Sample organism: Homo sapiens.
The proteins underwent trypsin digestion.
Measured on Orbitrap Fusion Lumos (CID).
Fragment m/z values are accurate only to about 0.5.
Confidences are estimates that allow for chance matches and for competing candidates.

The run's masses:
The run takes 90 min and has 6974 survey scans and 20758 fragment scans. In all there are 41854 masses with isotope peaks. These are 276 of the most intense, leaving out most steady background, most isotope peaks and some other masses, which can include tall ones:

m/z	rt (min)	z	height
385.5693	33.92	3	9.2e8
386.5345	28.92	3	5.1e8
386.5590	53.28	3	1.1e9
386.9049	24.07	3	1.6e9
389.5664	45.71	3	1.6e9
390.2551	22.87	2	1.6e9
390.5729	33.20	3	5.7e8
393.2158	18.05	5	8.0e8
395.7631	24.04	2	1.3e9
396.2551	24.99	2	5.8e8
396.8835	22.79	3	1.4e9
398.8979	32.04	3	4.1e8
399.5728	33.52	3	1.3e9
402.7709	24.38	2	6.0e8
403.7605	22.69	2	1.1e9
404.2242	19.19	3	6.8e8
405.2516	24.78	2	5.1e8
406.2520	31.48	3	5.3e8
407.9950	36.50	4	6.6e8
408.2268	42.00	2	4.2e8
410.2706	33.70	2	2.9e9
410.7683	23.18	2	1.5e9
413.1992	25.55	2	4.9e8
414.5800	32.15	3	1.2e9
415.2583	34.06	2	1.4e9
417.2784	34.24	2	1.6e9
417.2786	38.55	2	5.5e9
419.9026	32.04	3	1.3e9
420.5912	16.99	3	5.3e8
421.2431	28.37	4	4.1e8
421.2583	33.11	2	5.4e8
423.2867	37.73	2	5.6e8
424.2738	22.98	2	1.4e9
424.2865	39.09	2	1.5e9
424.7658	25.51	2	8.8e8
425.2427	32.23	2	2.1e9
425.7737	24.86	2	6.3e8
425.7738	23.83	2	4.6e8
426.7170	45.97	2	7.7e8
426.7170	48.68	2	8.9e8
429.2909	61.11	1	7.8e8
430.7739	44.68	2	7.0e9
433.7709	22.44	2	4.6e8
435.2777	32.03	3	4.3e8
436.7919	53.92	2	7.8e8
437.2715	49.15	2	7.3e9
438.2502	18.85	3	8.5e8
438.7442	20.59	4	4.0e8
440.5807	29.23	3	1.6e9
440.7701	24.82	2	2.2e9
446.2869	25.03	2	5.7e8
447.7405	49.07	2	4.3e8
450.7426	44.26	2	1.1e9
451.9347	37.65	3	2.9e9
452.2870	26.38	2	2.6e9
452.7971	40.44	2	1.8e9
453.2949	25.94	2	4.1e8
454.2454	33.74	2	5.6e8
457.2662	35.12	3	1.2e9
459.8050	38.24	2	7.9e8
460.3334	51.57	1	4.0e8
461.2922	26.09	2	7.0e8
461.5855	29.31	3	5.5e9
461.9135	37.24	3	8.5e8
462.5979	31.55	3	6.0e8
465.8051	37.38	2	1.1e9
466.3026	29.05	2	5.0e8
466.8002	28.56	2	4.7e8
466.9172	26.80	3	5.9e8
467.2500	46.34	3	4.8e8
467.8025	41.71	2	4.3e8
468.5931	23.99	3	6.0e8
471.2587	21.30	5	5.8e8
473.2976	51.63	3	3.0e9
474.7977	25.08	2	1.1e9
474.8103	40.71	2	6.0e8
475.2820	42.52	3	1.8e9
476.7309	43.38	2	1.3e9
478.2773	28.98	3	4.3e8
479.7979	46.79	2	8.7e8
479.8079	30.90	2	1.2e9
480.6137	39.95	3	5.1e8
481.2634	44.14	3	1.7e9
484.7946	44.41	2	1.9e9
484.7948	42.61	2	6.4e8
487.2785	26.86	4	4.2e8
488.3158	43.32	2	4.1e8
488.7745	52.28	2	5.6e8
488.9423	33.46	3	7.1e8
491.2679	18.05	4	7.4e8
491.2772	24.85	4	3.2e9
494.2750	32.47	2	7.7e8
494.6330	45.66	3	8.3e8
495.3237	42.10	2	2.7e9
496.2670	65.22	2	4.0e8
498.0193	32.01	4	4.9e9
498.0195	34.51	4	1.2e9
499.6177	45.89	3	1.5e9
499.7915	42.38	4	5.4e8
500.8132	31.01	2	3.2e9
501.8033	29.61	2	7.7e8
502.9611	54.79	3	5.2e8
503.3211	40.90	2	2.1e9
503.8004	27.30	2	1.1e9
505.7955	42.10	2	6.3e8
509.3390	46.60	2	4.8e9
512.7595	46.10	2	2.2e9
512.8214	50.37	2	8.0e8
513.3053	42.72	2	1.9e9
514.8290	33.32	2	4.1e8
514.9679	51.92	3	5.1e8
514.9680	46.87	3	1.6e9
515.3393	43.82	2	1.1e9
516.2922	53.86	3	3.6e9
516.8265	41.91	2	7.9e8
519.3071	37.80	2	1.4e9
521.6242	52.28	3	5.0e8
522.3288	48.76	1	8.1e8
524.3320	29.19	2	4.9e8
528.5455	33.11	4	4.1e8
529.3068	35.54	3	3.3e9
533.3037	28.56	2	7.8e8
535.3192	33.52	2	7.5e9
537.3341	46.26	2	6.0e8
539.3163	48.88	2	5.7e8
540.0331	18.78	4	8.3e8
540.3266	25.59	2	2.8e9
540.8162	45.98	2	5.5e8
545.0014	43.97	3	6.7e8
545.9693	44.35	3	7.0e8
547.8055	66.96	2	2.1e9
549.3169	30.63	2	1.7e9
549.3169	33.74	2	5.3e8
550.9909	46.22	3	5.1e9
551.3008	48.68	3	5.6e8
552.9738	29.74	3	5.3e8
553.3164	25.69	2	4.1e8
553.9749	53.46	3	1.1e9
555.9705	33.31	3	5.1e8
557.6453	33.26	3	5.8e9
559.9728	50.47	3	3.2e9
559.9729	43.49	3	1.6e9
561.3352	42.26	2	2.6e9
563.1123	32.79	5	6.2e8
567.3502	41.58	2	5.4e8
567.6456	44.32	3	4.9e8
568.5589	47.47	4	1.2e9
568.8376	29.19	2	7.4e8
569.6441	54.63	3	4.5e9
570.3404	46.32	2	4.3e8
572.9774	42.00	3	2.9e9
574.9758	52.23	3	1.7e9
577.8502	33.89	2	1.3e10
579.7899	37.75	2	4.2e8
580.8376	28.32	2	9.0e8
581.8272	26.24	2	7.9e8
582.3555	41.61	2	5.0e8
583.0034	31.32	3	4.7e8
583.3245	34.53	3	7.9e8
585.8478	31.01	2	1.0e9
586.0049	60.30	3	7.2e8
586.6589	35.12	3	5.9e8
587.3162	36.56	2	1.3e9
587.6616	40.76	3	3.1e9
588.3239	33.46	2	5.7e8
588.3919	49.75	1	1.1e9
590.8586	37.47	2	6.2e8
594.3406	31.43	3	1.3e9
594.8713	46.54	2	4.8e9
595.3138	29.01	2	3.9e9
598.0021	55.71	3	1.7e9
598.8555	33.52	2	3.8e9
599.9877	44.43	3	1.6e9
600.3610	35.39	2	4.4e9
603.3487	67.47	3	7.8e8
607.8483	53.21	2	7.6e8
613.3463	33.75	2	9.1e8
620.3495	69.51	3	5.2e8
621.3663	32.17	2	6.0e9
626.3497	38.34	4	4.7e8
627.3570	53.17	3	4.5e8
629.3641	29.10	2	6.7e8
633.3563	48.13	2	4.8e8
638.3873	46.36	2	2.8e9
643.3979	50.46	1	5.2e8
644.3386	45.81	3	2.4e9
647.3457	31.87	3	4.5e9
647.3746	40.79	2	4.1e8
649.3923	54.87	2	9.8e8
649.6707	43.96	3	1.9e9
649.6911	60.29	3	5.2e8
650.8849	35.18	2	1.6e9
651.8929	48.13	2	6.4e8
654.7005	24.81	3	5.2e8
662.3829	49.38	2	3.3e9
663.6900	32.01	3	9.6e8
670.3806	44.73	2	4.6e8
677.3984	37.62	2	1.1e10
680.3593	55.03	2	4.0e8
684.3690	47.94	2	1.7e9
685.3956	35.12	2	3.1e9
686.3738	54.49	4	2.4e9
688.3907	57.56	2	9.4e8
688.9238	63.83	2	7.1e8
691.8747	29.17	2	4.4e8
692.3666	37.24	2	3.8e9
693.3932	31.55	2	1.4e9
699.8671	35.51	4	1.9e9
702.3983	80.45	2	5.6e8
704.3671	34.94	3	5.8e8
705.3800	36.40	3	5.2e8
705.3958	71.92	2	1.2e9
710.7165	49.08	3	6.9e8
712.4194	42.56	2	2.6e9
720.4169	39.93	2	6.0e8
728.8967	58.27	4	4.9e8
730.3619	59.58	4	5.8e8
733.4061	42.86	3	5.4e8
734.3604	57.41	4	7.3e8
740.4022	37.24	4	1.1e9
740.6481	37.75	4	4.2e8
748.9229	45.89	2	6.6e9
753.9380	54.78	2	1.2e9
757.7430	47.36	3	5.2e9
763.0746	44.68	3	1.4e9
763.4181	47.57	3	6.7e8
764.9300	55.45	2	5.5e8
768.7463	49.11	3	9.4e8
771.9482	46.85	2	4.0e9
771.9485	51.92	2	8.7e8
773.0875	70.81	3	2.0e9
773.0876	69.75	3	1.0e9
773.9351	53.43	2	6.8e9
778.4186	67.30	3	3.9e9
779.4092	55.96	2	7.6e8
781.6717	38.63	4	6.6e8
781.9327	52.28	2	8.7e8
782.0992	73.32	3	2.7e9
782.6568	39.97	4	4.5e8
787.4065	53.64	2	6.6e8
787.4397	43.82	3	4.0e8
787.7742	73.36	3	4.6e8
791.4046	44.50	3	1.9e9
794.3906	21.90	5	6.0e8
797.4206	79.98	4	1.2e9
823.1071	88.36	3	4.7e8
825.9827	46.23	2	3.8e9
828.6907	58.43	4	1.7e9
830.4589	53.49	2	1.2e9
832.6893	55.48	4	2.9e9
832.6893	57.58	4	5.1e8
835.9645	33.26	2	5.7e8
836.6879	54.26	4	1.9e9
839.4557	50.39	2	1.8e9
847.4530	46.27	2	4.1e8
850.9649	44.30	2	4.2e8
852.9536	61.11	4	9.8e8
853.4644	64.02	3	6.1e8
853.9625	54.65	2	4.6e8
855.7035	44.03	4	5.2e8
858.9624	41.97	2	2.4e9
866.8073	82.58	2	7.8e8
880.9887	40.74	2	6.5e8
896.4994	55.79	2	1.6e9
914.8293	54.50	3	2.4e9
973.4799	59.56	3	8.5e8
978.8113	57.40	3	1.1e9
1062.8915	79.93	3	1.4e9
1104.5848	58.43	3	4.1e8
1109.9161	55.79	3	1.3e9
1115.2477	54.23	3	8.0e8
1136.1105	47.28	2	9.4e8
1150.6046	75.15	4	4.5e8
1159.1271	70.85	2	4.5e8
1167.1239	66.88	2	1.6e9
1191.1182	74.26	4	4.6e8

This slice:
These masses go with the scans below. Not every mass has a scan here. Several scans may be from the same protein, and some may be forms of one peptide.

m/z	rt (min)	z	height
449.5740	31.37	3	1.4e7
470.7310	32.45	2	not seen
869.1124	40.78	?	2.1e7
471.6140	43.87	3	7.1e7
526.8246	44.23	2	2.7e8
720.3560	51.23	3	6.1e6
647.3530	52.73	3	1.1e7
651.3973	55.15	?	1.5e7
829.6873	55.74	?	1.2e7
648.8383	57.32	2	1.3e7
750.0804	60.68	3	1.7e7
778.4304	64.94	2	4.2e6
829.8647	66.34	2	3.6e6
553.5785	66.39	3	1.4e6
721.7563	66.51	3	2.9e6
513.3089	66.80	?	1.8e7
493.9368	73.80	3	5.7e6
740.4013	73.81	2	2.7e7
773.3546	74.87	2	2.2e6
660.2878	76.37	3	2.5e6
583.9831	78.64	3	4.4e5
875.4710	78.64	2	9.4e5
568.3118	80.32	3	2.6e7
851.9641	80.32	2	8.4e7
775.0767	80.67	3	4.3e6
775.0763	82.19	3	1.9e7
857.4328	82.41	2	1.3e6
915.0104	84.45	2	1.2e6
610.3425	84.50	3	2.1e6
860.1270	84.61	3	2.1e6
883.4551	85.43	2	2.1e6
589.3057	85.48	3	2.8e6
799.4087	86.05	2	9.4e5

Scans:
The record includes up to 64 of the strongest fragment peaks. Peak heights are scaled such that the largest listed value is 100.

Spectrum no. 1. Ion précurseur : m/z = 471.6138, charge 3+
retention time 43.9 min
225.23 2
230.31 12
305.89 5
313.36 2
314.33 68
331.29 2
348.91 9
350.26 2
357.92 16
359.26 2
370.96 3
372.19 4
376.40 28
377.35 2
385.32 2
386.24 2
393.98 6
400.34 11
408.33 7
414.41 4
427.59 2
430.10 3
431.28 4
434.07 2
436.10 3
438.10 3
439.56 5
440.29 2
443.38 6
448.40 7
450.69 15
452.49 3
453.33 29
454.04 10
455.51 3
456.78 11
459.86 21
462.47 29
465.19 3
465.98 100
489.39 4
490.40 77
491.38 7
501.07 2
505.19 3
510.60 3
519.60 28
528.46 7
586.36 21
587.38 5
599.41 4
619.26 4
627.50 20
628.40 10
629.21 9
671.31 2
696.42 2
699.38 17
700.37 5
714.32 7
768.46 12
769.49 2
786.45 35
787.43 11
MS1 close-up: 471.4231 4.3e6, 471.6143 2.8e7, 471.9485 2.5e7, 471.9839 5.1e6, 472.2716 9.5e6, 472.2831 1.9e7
Hits:
* (+229.16)-EINLSHNK(+229.16), 99%
Marked peaks:
314.33,y3²⁺
348.91,y4-H2O²⁺
357.92,y4²⁺
376.40,y1
377.35,y1 iso1
414.41,y5²⁺
453.33,b6-H2O²⁺
462.47,b6²⁺ or y6-H2O²⁺
465.98,p-H2O³⁺
490.40,y2
491.38,y2 iso1
519.60,b7²⁺
586.36,b3
587.38,b3 iso1
627.50,y3
628.40,y3 iso1
699.38,b4
700.37,b4 iso1
714.32,y4
768.46,b5-H2O
786.45,b5
787.43,b5 iso1

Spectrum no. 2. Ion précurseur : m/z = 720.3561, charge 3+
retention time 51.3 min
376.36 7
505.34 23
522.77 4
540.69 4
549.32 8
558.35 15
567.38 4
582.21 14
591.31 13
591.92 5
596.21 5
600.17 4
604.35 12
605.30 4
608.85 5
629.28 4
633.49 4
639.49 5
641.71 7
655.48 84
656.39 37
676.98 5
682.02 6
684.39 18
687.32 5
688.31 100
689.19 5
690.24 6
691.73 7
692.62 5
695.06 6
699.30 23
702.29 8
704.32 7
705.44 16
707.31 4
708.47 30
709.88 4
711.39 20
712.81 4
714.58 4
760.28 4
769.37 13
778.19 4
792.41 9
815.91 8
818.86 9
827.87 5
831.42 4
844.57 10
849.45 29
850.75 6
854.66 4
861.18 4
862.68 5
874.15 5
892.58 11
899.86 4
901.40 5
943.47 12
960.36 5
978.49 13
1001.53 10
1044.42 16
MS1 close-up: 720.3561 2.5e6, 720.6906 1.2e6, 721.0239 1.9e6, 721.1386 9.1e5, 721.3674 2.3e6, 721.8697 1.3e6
Hits:
* (+229.16)-SYSC(+45.99)QVTHEGSTVEK(+229.16), 99%
Marked peaks:
376.36,y1
505.34,y2
558.35,y8²⁺
567.38,b3
582.21,b8-H2O²⁺
591.31,b8²⁺
604.35,y3
605.30,y3 iso1
655.48,b9²⁺
684.39,b10²⁺
688.31,a4 or y4-NH3
705.44,y4
769.37,b12-H2O²⁺
792.41,y5
818.86,b13-H2O²⁺
827.87,b13²⁺
849.45,y6
892.58,b14²⁺
943.47,b6
978.49,y7
1044.42,b7

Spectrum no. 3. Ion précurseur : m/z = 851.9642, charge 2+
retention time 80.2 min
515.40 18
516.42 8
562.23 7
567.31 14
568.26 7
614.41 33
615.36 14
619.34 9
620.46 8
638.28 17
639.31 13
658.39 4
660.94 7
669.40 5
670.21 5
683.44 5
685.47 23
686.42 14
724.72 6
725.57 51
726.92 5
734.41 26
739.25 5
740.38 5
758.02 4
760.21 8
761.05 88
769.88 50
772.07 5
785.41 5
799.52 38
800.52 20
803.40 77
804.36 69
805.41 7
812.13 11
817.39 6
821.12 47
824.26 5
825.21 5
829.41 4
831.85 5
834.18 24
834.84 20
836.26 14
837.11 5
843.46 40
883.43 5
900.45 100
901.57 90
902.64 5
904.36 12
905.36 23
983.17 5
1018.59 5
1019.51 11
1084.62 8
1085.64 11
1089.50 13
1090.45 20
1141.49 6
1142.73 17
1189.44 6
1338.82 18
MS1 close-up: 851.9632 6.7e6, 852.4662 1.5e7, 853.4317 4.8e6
Hits:
* (+229.16)-VSVVANTPSGPVEAF, 99%
Marked peaks:
515.40,b3
516.42,b3 iso1
562.23,y5
614.41,b4
615.36,b4 iso1
619.34,y6
685.47,b5
785.41,y8-H2O
799.52,b6
800.52,b6 iso1
803.40,y8
883.43,b7-NH3
900.45,b7
904.36,y9
1018.59,y10
1084.62,b9
1089.50,y11

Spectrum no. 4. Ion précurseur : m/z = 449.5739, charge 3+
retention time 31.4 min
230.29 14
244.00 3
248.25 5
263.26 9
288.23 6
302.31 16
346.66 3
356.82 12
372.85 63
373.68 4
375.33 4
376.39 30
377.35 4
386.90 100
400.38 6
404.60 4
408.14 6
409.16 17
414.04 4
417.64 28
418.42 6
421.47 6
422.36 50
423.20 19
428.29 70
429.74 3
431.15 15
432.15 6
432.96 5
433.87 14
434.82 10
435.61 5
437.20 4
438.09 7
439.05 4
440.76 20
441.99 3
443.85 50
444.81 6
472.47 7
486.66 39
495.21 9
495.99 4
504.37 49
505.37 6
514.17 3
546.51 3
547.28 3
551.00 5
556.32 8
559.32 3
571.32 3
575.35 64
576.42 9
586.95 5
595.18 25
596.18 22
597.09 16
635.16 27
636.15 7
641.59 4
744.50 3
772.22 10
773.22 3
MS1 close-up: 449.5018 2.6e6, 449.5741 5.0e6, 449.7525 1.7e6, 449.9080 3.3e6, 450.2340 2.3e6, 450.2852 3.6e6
Hits:
* (+229.16)-QQC(+45.99)HAQK(+229.16), 99%
Marked peaks:
356.82,y4²⁺
376.39,y1
377.35,y1 iso1
386.90,b4²⁺
422.36,b5²⁺
431.15,y5²⁺
443.85,p-H2O³⁺
486.66,b6²⁺
495.21,y6²⁺
504.37,y2
505.37,y2 iso1
575.35,y3
576.42,y3 iso1
635.16,b3
636.15,b3 iso1
772.22,b4
773.22,b4 iso1

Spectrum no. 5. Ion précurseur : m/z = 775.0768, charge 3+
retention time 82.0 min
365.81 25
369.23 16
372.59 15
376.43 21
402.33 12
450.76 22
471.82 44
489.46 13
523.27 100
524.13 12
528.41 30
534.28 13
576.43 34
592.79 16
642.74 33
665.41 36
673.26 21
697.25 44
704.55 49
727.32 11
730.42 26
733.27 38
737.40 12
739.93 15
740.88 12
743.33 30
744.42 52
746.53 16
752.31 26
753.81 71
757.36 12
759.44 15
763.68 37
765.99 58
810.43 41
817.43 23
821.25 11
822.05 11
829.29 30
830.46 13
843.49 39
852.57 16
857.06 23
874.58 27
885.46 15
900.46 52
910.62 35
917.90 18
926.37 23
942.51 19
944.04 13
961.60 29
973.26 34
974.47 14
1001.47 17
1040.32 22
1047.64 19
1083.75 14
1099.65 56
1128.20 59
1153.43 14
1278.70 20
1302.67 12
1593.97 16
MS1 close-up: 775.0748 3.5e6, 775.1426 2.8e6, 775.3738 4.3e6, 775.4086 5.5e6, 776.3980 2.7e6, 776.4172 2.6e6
Hits:
* (+229.16)-GN(+0.98)RGDSIDQC(+45.99)ALIQSIK(+229.16), 90%
Marked peaks:
365.81,b5²⁺
376.43,y1
402.33,b2
489.46,y2
523.27,b8²⁺
576.43,y3
697.25,b11²⁺ or y10²⁺
704.55,y4
730.42,b5
753.81,b12²⁺ or y11²⁺
810.43,b13²⁺
817.43,b6 or y5
874.58,b14²⁺ or y14-H2O²⁺
917.90,b15²⁺
961.60,y15²⁺
1001.47,y7
1278.70,y9
1593.97,y12

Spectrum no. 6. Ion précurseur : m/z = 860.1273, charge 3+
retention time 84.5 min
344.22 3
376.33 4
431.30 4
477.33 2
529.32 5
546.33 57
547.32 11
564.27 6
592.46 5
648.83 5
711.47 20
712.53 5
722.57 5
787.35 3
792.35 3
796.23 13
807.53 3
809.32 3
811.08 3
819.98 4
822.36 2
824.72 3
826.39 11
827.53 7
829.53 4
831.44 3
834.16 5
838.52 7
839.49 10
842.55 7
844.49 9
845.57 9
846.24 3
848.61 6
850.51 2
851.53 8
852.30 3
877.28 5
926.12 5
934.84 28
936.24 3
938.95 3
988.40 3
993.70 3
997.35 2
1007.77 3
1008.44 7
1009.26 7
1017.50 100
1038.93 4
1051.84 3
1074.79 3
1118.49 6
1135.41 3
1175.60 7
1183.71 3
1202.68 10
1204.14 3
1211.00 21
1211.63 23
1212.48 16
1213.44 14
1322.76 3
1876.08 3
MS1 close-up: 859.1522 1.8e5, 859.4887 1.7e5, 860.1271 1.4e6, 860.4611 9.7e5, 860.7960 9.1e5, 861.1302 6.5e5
Hits:
* (+229.16)-NSDPTDEFFLK(+229.16)DFSTK(+229.16), 99%
Marked peaks:
344.22,b1
376.33,y1
431.30,b2
477.33,y2
529.32,b3-NH3
546.33,b3
547.32,b3 iso1
564.27,y3
592.46,y6²⁺
711.47,y4
712.53,y4 iso1
722.57,y8²⁺
796.23,y9²⁺
826.39,y5
827.53,y5 iso1
831.44,a6
851.53,y10-H2O²⁺
877.28,b11²⁺
934.84,b12²⁺
988.40,b7
1017.50,y13²⁺
1051.84,b14²⁺
1074.79,y14²⁺
1135.41,b8
1183.71,y6

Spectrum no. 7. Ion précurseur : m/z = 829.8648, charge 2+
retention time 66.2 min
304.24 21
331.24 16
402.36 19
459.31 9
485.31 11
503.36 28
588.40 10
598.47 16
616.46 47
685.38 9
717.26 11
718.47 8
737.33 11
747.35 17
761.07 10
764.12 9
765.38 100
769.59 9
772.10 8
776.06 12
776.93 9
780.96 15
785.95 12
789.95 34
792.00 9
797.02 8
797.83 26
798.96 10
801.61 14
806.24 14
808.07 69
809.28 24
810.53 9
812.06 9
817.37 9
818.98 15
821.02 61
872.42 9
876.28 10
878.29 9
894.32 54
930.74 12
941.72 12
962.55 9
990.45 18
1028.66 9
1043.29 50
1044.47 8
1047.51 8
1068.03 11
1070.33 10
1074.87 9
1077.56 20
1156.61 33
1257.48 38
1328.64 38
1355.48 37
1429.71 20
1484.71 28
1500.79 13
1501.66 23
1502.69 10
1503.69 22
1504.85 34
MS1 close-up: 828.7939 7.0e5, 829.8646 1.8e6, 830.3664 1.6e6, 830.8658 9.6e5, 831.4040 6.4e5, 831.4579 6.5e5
Hits:
* (+229.16)-TATLC(+45.99)PQSC(+45.99)EER, 99%
Marked peaks:
304.24,y2
331.24,b1
402.36,b2
485.31,b3-H2O
503.36,b3
588.40,a4
598.47,b4-H2O
616.46,b4
737.33,a5
747.35,b5-H2O
765.38,b5
821.02,p-H2O²⁺
876.28,y7-H2O
894.32,y7
990.45,b7
1043.29,y8
1044.47,y8 iso1
1077.56,b8
1156.61,y9
1257.48,y10
1328.64,y11
1355.48,b10
1484.71,b11

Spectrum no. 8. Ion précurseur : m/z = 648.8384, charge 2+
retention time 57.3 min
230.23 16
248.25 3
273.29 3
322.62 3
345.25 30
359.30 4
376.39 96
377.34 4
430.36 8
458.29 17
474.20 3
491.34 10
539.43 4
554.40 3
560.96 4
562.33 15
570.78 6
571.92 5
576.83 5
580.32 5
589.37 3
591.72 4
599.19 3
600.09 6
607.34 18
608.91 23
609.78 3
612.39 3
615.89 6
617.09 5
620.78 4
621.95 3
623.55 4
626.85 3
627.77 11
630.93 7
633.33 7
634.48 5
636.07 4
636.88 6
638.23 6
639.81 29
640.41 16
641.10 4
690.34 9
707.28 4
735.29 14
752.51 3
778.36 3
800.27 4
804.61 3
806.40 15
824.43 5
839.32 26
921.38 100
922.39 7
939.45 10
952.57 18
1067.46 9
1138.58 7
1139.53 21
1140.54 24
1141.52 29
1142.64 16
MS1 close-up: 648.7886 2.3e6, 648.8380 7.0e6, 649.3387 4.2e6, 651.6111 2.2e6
Hits:
* (+229.16)-DLC(+45.99)QADK(+229.16), 99%
Marked peaks:
345.25,b1
359.30,y1-NH3
376.39,y1
377.34,y1 iso1
430.36,a2
458.29,b2
474.20,y2-NH3
491.34,y2
562.33,y3
589.37,b3-H2O
607.34,b3
639.81,p-H2O²⁺
690.34,y4
735.29,b4
778.36,a5
806.40,b5
839.32,y5
921.38,b6
922.39,b6 iso1
952.57,y6

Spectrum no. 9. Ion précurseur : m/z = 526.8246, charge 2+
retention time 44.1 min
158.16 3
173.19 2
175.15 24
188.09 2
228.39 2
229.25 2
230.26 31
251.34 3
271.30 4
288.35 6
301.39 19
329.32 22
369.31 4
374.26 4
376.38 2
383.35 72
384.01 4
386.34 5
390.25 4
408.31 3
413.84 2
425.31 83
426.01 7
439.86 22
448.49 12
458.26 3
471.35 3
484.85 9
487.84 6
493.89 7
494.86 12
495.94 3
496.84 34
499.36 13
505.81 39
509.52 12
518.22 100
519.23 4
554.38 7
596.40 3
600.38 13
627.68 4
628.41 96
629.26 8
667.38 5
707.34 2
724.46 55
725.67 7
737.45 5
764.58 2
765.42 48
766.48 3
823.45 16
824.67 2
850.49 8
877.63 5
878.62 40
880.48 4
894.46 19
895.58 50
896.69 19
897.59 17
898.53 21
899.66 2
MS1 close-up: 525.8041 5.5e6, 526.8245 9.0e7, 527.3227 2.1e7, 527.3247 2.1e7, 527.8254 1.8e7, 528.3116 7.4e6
Hits:
* (+229.16)-VGLEHLR, 99%
Marked peaks:
158.16,y1-NH3
175.15,y1
271.30,y2-NH3
288.35,y2
301.39,a1
329.32,b1
383.35,b5²⁺
386.34,b2
408.31,y3-NH3
425.31,y3
439.86,b6²⁺
471.35,a3
499.36,b3
518.22,p-H2O²⁺
554.38,y4
600.38,a4
628.41,b4
629.26,b4 iso1
667.38,y5
707.34,y6-NH3
724.46,y6
737.45,a5
765.42,b5
766.48,b5 iso1
878.62,b6

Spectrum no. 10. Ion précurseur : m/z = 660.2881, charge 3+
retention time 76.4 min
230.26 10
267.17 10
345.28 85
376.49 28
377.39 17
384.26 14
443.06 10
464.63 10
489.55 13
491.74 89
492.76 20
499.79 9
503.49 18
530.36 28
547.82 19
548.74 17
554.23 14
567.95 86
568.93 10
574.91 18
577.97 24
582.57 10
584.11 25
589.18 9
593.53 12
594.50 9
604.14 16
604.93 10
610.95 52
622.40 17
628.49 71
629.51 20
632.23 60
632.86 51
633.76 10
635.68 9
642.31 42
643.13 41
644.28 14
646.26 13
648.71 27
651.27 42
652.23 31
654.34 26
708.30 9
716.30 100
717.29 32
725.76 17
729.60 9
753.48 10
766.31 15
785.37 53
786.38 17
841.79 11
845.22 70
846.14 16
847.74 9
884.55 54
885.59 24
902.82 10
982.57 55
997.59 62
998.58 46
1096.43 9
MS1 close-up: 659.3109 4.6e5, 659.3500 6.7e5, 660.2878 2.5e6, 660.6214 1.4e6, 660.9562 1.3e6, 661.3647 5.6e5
Hits:
* (+229.16)-SGFTYVLHEGEC(+45.99)C(+45.99)GR, 99%
Marked peaks:
491.74,y8²⁺
567.95,b8²⁺
622.40,b4
632.23,b9²⁺
716.30,y6
717.29,y6 iso1
725.76,b11²⁺
785.37,b5
786.38,b5 iso1
845.22,y7
846.14,y7 iso1
884.55,b6
885.59,b6 iso1
902.82,b14²⁺
982.57,y8
997.59,b7
998.58,b7 iso1

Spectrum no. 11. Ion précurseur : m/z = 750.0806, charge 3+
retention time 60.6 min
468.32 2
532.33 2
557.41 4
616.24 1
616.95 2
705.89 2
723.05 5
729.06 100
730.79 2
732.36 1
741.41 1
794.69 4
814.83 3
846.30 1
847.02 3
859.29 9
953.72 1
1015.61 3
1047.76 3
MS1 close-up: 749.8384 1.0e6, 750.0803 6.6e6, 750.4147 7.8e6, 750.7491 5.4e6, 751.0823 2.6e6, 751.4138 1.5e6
Hits:
* (+229.16)-LVDK(+229.16)STELNEEPLM(+15.99)R, 90%
Marked peaks:
532.33,y4
557.41,b3
794.69,b10²⁺
859.29,b11²⁺

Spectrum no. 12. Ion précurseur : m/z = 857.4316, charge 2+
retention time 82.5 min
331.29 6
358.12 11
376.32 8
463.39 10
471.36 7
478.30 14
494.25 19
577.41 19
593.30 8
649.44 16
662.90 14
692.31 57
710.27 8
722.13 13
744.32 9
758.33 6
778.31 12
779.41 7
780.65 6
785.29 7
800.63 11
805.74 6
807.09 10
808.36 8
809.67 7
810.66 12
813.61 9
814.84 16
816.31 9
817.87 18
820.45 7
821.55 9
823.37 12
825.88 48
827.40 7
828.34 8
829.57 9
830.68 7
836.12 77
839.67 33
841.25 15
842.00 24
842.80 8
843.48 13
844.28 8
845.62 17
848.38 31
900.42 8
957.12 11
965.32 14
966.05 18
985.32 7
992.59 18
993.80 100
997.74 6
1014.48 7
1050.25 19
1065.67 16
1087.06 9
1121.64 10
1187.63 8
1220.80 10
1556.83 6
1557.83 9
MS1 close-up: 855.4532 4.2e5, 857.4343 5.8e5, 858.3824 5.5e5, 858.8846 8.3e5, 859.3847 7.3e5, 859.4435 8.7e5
Hits:
* (+229.16)-C(+45.99)DVETLEWSK(+229.16), 90%
Marked peaks:
376.32,y1
463.39,y2
494.25,b2
593.30,b3
649.44,y3
823.37,b5
848.38,p-H2O²⁺
992.59,y6
1121.64,y7
1220.80,y8

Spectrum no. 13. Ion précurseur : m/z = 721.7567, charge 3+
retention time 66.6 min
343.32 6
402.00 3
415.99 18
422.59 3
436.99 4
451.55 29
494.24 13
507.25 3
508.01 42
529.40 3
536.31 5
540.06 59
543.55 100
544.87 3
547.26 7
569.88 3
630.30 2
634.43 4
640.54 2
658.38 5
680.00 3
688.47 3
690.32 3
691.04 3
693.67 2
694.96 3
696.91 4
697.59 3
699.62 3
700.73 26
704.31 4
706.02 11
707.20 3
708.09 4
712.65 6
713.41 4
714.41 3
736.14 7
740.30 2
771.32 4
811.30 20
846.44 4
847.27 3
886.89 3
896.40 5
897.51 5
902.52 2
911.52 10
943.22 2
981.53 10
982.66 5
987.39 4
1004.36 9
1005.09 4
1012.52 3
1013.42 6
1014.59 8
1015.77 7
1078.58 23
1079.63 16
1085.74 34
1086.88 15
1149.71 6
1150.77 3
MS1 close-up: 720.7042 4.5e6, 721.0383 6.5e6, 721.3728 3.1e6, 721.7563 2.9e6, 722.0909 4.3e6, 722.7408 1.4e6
Hits:
* (+229.16)-K(+229.16)NEALAPPLLDAEPAR, 99%
Marked peaks:
343.32,y3
415.99,b3²⁺
451.55,b4²⁺
508.01,b5²⁺
540.06,y10²⁺
543.55,b6²⁺ or y5
658.38,y6
771.32,y7
811.30,b11²⁺
911.52,b13²⁺
981.53,y9
982.66,y9 iso1
1014.59,b5
1078.58,y10
1079.63,y10 iso1
1085.74,b6
1086.88,b6 iso1
1149.71,y11
1150.77,y11 iso1

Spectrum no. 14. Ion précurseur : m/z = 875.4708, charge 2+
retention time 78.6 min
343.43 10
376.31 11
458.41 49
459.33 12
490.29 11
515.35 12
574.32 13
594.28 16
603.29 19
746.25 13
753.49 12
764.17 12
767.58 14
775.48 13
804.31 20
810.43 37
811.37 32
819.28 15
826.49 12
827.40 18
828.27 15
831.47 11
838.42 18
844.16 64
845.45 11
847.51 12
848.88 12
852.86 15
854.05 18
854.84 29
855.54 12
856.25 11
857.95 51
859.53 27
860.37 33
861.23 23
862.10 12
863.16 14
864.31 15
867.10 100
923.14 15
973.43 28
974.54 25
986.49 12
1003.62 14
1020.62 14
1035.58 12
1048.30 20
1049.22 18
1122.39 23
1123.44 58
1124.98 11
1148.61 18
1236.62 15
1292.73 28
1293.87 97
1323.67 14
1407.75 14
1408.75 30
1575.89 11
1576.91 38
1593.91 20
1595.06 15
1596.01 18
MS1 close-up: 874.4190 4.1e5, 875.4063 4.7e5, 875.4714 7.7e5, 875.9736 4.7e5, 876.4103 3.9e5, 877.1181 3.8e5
Hits:
* (+229.16)-IDGSGNFQVLLSDR, 99%
Marked peaks:
343.43,b1
458.41,b2
459.33,b2 iso1
490.29,y4
515.35,b3
574.32,a4
603.29,y5
1148.61,y10
1292.73,y12
1407.75,y13
1575.89,b13

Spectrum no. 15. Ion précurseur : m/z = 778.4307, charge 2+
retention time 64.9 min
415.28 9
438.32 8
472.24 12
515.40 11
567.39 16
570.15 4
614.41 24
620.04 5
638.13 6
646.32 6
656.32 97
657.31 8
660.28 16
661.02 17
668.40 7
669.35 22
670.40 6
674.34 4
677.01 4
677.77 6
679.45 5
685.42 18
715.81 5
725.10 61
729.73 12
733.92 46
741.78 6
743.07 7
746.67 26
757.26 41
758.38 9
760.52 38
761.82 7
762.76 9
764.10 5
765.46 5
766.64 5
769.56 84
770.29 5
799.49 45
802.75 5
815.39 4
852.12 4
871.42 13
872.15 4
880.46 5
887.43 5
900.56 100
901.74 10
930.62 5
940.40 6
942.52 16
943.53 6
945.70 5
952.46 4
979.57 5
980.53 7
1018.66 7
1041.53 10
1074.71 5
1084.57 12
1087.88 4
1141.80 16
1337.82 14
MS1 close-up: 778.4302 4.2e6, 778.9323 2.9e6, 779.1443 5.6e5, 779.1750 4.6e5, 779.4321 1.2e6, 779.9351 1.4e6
Against scan 3, the neutral mass is about 147.07 Da lighter. The peaks in common include scan 3's b3, b4, b5, b6, b7 and b9. Moved by the same mass: scan 3's y5 to 415.28 (y4 here), y6 to 472.24 (y5 here), y8 to 656.32 (y7 here), y9 to 757.26 (y8 here), y10 to 871.42 (y9 here).
Hits:
* (+229.16)-VSVVANTPSGPVEA, 99%
Marked peaks:
415.28,y4
472.24,y5
515.40,b3
614.41,b4
656.32,y7
657.31,y7 iso1
668.40,b5-NH3
685.42,b5
757.26,y8
758.38,y8 iso1
769.56,p-H2O²⁺
799.49,b6
871.42,y9
900.56,b7
901.74,b7 iso1
942.52,y10
943.53,y10 iso1
979.57,b8-H2O
980.53,b8-NH3
1041.53,y11
1084.57,b9
1141.80,b10
1337.82,b12

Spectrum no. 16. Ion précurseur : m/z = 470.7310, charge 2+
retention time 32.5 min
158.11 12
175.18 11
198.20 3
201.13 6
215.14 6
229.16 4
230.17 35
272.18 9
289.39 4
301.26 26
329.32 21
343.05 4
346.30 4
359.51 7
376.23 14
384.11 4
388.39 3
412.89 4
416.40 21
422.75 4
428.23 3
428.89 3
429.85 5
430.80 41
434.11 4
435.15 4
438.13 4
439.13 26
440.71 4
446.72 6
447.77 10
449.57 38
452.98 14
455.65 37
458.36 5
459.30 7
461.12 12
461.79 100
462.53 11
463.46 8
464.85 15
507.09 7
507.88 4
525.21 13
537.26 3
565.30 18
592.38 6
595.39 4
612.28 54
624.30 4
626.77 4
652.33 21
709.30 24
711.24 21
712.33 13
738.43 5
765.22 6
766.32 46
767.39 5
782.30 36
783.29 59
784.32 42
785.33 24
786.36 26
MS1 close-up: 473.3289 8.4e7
Hits:
* (+229.16)-VSC(+45.99)SGGR, 98%
Marked peaks:
158.11,y1-NH3
175.18,y1
215.14,y2-NH3
272.18,y3-NH3
301.26,a1
329.32,b1
376.23,y4
388.39,a2
416.40,b2
461.79,p-H2O²⁺
525.21,y5
537.26,a3
565.30,b3
612.28,y6
624.30,a4
652.33,b4
709.30,b5
766.32,b6
767.39,b6 iso1

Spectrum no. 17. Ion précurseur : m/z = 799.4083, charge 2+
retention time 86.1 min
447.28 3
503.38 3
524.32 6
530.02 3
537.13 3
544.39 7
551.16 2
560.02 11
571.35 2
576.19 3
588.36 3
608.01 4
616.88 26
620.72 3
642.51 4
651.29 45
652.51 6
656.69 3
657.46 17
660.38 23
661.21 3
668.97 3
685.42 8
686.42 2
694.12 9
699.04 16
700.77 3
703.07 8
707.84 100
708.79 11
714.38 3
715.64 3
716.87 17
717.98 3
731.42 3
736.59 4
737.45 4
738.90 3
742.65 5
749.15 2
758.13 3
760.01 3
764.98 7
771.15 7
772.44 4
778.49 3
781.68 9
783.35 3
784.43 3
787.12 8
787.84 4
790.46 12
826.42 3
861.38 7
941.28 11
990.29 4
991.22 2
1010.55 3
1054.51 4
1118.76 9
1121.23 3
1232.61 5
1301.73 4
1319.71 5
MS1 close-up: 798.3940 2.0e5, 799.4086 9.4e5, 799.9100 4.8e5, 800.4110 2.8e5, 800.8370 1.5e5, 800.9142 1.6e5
Hits:
* (+229.16)-NSLLGM(+15.99)EGANSIF, 90%
Marked peaks:
544.39,b3
657.46,b4
714.38,b5
737.45,y7
790.46,p-H2O²⁺
861.38,b6
941.28,y9
1054.51,y10
1118.76,b9
1232.61,b10
1301.73,b11-H2O
1319.71,b11

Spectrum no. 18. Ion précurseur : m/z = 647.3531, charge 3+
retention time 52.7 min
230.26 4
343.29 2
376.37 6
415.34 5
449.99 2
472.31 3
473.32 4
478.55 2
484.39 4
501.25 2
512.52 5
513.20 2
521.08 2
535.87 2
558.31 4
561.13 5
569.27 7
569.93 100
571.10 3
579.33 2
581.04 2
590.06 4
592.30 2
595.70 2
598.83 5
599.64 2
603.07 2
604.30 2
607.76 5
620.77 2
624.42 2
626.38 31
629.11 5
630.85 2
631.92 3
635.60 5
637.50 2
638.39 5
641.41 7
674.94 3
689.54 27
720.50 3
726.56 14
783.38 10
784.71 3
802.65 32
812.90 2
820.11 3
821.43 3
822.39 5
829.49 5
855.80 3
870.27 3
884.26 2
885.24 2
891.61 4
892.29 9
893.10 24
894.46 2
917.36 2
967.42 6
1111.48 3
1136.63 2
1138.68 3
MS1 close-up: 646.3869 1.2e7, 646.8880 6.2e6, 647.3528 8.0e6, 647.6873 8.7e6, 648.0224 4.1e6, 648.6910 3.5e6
Hits:
* (+229.16)-SAC(+45.99)K(+229.16)EDIPSEK(+229.16), 98%
Marked peaks:
376.37,y1
569.93,b6²⁺
592.30,y3
626.38,b7²⁺
674.94,b8²⁺
689.54,y4
783.38,b10²⁺
802.65,y5
894.46,b4
1138.68,b6

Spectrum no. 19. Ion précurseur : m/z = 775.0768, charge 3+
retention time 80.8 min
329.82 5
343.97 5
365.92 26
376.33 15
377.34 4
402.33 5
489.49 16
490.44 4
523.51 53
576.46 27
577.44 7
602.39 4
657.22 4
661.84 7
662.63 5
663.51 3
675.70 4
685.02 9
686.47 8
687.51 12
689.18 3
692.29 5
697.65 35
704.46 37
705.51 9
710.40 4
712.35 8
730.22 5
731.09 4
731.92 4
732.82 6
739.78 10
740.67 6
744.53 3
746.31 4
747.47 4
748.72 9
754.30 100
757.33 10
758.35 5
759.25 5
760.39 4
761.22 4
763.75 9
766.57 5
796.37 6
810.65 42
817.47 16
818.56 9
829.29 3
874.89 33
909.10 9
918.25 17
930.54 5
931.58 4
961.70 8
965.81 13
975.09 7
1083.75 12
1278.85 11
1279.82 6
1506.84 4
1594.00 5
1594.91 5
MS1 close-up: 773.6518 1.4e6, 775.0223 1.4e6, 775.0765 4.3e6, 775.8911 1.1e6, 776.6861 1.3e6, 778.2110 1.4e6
Same precursor as scan 5. Shared peaks include that scan's b15²⁺, y1, y2, y3, y4, y9, y12 and y15²⁺.
Hits:
* (+229.16)-GN(+0.98)RGDSIDQC(+45.99)ALIQSIK(+229.16), 95%
Marked peaks:
365.92,b5²⁺
376.33,y1
377.34,y1 iso1
402.33,b2
489.49,y2
490.44,y2 iso1
523.51,b8²⁺
576.46,y3
577.44,y3 iso1
661.84,b10²⁺
686.47,y4-H2O
687.51,y4-NH3
697.65,y10²⁺ or b11²⁺
704.46,y4
705.51,y4 iso1
712.35,b5-H2O
754.30,y11²⁺ or b12²⁺
810.65,b13²⁺
817.47,b6
818.56,b6 iso1
874.89,b14²⁺
909.10,b15-H2O²⁺
918.25,b15²⁺
930.54,b7
961.70,y15²⁺
965.81,b16-H2O²⁺
1278.85,y9
1279.82,y9 iso1
1594.00,y12
1594.91,y12 iso1

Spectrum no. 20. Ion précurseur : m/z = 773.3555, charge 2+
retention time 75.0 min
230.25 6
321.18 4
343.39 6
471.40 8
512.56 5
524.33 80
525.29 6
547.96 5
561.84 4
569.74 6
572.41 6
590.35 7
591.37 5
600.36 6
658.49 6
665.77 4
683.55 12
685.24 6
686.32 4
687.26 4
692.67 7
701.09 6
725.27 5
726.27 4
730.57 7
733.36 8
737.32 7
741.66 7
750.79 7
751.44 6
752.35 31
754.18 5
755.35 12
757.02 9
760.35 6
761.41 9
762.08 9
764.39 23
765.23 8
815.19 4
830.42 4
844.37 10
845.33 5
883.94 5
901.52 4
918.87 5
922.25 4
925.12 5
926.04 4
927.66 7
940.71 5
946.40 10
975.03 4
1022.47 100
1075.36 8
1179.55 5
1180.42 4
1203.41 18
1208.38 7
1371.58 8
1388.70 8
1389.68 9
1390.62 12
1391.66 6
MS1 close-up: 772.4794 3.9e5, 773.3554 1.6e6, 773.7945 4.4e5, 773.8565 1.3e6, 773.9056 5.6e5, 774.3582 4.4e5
Hits:
* (+229.16)-IQETC(+45.99)GDWYR, 99%
Marked peaks:
321.18,y2-NH3
343.39,b1
471.40,b2
524.33,y3
525.29,y3 iso1
572.41,a3
600.36,b3
683.55,b4-H2O
764.39,p-H2O²⁺
946.40,y7
1022.47,b7
1075.36,y8
1203.41,y9
1371.58,b9

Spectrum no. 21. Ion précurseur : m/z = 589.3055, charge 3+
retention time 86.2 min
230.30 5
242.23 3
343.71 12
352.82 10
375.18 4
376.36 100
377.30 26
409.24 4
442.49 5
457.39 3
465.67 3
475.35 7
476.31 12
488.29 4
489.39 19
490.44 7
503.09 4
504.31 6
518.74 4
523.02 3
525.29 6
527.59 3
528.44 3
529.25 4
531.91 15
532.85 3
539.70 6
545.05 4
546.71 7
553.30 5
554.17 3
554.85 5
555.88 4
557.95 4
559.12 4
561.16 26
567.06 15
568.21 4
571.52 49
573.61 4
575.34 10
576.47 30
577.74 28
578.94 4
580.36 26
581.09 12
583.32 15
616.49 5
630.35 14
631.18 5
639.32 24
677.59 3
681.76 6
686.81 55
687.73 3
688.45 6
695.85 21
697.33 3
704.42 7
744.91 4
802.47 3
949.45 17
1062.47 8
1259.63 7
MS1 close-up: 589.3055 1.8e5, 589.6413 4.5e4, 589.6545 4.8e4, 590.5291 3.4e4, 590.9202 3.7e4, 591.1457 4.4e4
Compared with scan 5, the neutral mass is about 557.31 Da lighter. The peaks in common include scan 5's y1, y2, y3 and y4. Moved by the same mass, divided by the ion's charge: that scan's b13²⁺ to 531.91 (b10²⁺ here), b15²⁺ to 639.32 (b12²⁺ here).
Hits:
* GDSIDQC(+45.99)ALIQSIK(+229.16), 99%
Marked peaks:
242.23,b3-H2O
352.82,y4²⁺
376.36,y1
377.30,y1 iso1
475.35,b9²⁺
488.29,b5
489.39,y2
490.44,y2 iso1
531.91,b10²⁺
567.06,y8-H2O²⁺
576.47,y3
583.32,p-H2O³⁺
630.35,b12-H2O²⁺
639.32,b12²⁺
686.81,b13-H2O²⁺
688.45,y10-H2O²⁺
695.85,b13²⁺
704.42,y4
949.45,b9
1062.47,b10
1259.63,b12-H2O

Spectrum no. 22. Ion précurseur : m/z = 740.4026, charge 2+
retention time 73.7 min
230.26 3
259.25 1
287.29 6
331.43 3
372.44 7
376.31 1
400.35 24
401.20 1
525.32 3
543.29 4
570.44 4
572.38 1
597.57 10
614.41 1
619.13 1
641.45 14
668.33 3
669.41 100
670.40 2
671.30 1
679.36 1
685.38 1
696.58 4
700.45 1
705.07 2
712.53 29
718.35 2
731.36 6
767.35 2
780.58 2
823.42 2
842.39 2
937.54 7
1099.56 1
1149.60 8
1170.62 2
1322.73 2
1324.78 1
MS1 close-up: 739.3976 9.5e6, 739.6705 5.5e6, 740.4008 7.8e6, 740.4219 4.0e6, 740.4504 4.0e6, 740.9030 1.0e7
Hits:
* (+229.16)-TPDAVELC(+45.99)K(+229.16), 99%
Marked peaks:
331.43,b1
376.31,y1
400.35,a2
543.29,b3
731.36,p-H2O²⁺
1149.60,y8

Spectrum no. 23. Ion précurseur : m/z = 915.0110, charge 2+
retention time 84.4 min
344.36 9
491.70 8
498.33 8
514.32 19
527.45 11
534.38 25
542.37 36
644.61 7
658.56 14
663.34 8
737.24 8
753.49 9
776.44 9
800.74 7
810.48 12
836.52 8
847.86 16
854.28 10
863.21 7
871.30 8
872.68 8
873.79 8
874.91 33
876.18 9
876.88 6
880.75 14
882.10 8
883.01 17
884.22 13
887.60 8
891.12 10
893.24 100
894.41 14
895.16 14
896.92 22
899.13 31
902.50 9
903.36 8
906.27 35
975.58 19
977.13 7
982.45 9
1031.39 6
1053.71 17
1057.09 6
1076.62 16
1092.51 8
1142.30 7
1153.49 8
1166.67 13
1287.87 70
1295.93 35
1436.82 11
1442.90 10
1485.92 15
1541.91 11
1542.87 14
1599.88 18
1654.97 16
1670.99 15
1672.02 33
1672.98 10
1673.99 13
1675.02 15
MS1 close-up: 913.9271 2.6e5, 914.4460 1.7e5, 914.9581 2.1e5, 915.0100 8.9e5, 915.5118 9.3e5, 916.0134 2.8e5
Hits:
* (+229.16)-GGPTPNTGAALEFVLR, 99%
Marked peaks:
344.36,b2
514.32,a4
534.38,y4
542.37,b4
644.61,y12²⁺
663.34,y5
753.49,b6
776.44,y6
836.52,b7-H2O
906.27,p-H2O²⁺
975.58,y9
982.45,b9
1053.71,b10
1076.62,y10
1166.67,b11
1287.87,y12
1295.93,b12
1442.90,b13
1485.92,y14
1541.91,b14
1542.87,y15
1654.97,b15

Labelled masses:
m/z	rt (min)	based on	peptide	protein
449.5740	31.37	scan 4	(+229.16)-QQC(+45.99)HAQK(+229.16)	CMBL
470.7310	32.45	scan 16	(+229.16)-VSC(+45.99)SGGR	COL6A3
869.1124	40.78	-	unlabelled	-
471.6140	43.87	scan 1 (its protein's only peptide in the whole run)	(+229.16)-EINLSHNK(+229.16)	OMD (rests on one peptide)
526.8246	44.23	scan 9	(+229.16)-VGLEHLR	COL6A3
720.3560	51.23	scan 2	(+229.16)-SYSC(+45.99)QVTHEGSTVEK(+229.16)	IGLC2 (or a close relative)
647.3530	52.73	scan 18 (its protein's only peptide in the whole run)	(+229.16)-SAC(+45.99)K(+229.16)EDIPSEK(+229.16)	PEA15 (rests on one peptide)
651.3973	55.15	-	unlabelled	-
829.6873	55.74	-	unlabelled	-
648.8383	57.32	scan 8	(+229.16)-DLC(+45.99)QADK(+229.16)	GALE
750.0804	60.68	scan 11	(+229.16)-LVDK(+229.16)STELNEEPLM(+15.99)R	COL6A3
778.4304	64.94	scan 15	(+229.16)-VSVVANTPSGPVEA	COL6A3
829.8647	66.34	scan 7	(+229.16)-TATLC(+45.99)PQSC(+45.99)EER	VWF
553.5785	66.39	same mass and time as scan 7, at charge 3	(+229.16)-TATLC(+45.99)PQSC(+45.99)EER	VWF
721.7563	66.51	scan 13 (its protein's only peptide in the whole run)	(+229.16)-K(+229.16)NEALAPPLLDAEPAR	MGAT2 (rests on one peptide)
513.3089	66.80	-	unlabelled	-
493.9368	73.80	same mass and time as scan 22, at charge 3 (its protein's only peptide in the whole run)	(+229.16)-TPDAVELC(+45.99)K(+229.16)	SLC33A1 (rests on one peptide)
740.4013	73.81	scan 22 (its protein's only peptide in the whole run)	(+229.16)-TPDAVELC(+45.99)K(+229.16)	SLC33A1 (rests on one peptide)
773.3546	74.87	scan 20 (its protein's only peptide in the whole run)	(+229.16)-IQETC(+45.99)GDWYR	DOCK2 (rests on one peptide)
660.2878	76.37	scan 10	(+229.16)-SGFTYVLHEGEC(+45.99)C(+45.99)GR	VWF
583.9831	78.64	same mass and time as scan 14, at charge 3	(+229.16)-IDGSGNFQVLLSDR	VWF
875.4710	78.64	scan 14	(+229.16)-IDGSGNFQVLLSDR	VWF
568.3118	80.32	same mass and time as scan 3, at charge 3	(+229.16)-VSVVANTPSGPVEAF	COL6A3
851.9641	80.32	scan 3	(+229.16)-VSVVANTPSGPVEAF	COL6A3
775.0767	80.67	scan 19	(+229.16)-GN(+0.98)RGDSIDQC(+45.99)ALIQSIK(+229.16)	COL6A3
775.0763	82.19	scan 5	(+229.16)-GN(+0.98)RGDSIDQC(+45.99)ALIQSIK(+229.16)	COL6A3
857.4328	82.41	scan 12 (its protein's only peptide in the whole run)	(+229.16)-C(+45.99)DVETLEWSK(+229.16)	ACSS3 (rests on one peptide)
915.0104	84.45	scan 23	(+229.16)-GGPTPNTGAALEFVLR	COL6A3
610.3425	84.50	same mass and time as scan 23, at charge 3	(+229.16)-GGPTPNTGAALEFVLR	COL6A3
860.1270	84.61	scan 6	(+229.16)-NSDPTDEFFLK(+229.16)DFSTK(+229.16)	COL6A3
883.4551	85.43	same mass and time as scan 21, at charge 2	GDSIDQC(+45.99)ALIQSIK(+229.16)	COL6A3
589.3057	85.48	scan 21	GDSIDQC(+45.99)ALIQSIK(+229.16)	COL6A3
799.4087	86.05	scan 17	(+229.16)-NSLLGM(+15.99)EGANSIF	C1QB

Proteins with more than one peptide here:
- Scans 3, 5, 6, 9, 11, 15, 16, 19, 21 and 23: 9 peptides of Collagen alpha-3(VI) chain (COL6A3, P12111). These scans cover residues 1102-1117, 1684-1699, 1721-1727, 1875-1881, 1887-1901, 2368-2384 and 2797-2811 of its 3177 residues.
- Scans 7, 10 and 14: 3 peptides of von Willebrand factor (VWF, P04275). These scans cover residues 140-153, 1122-1133 and 2479-2493 of its 2813 residues.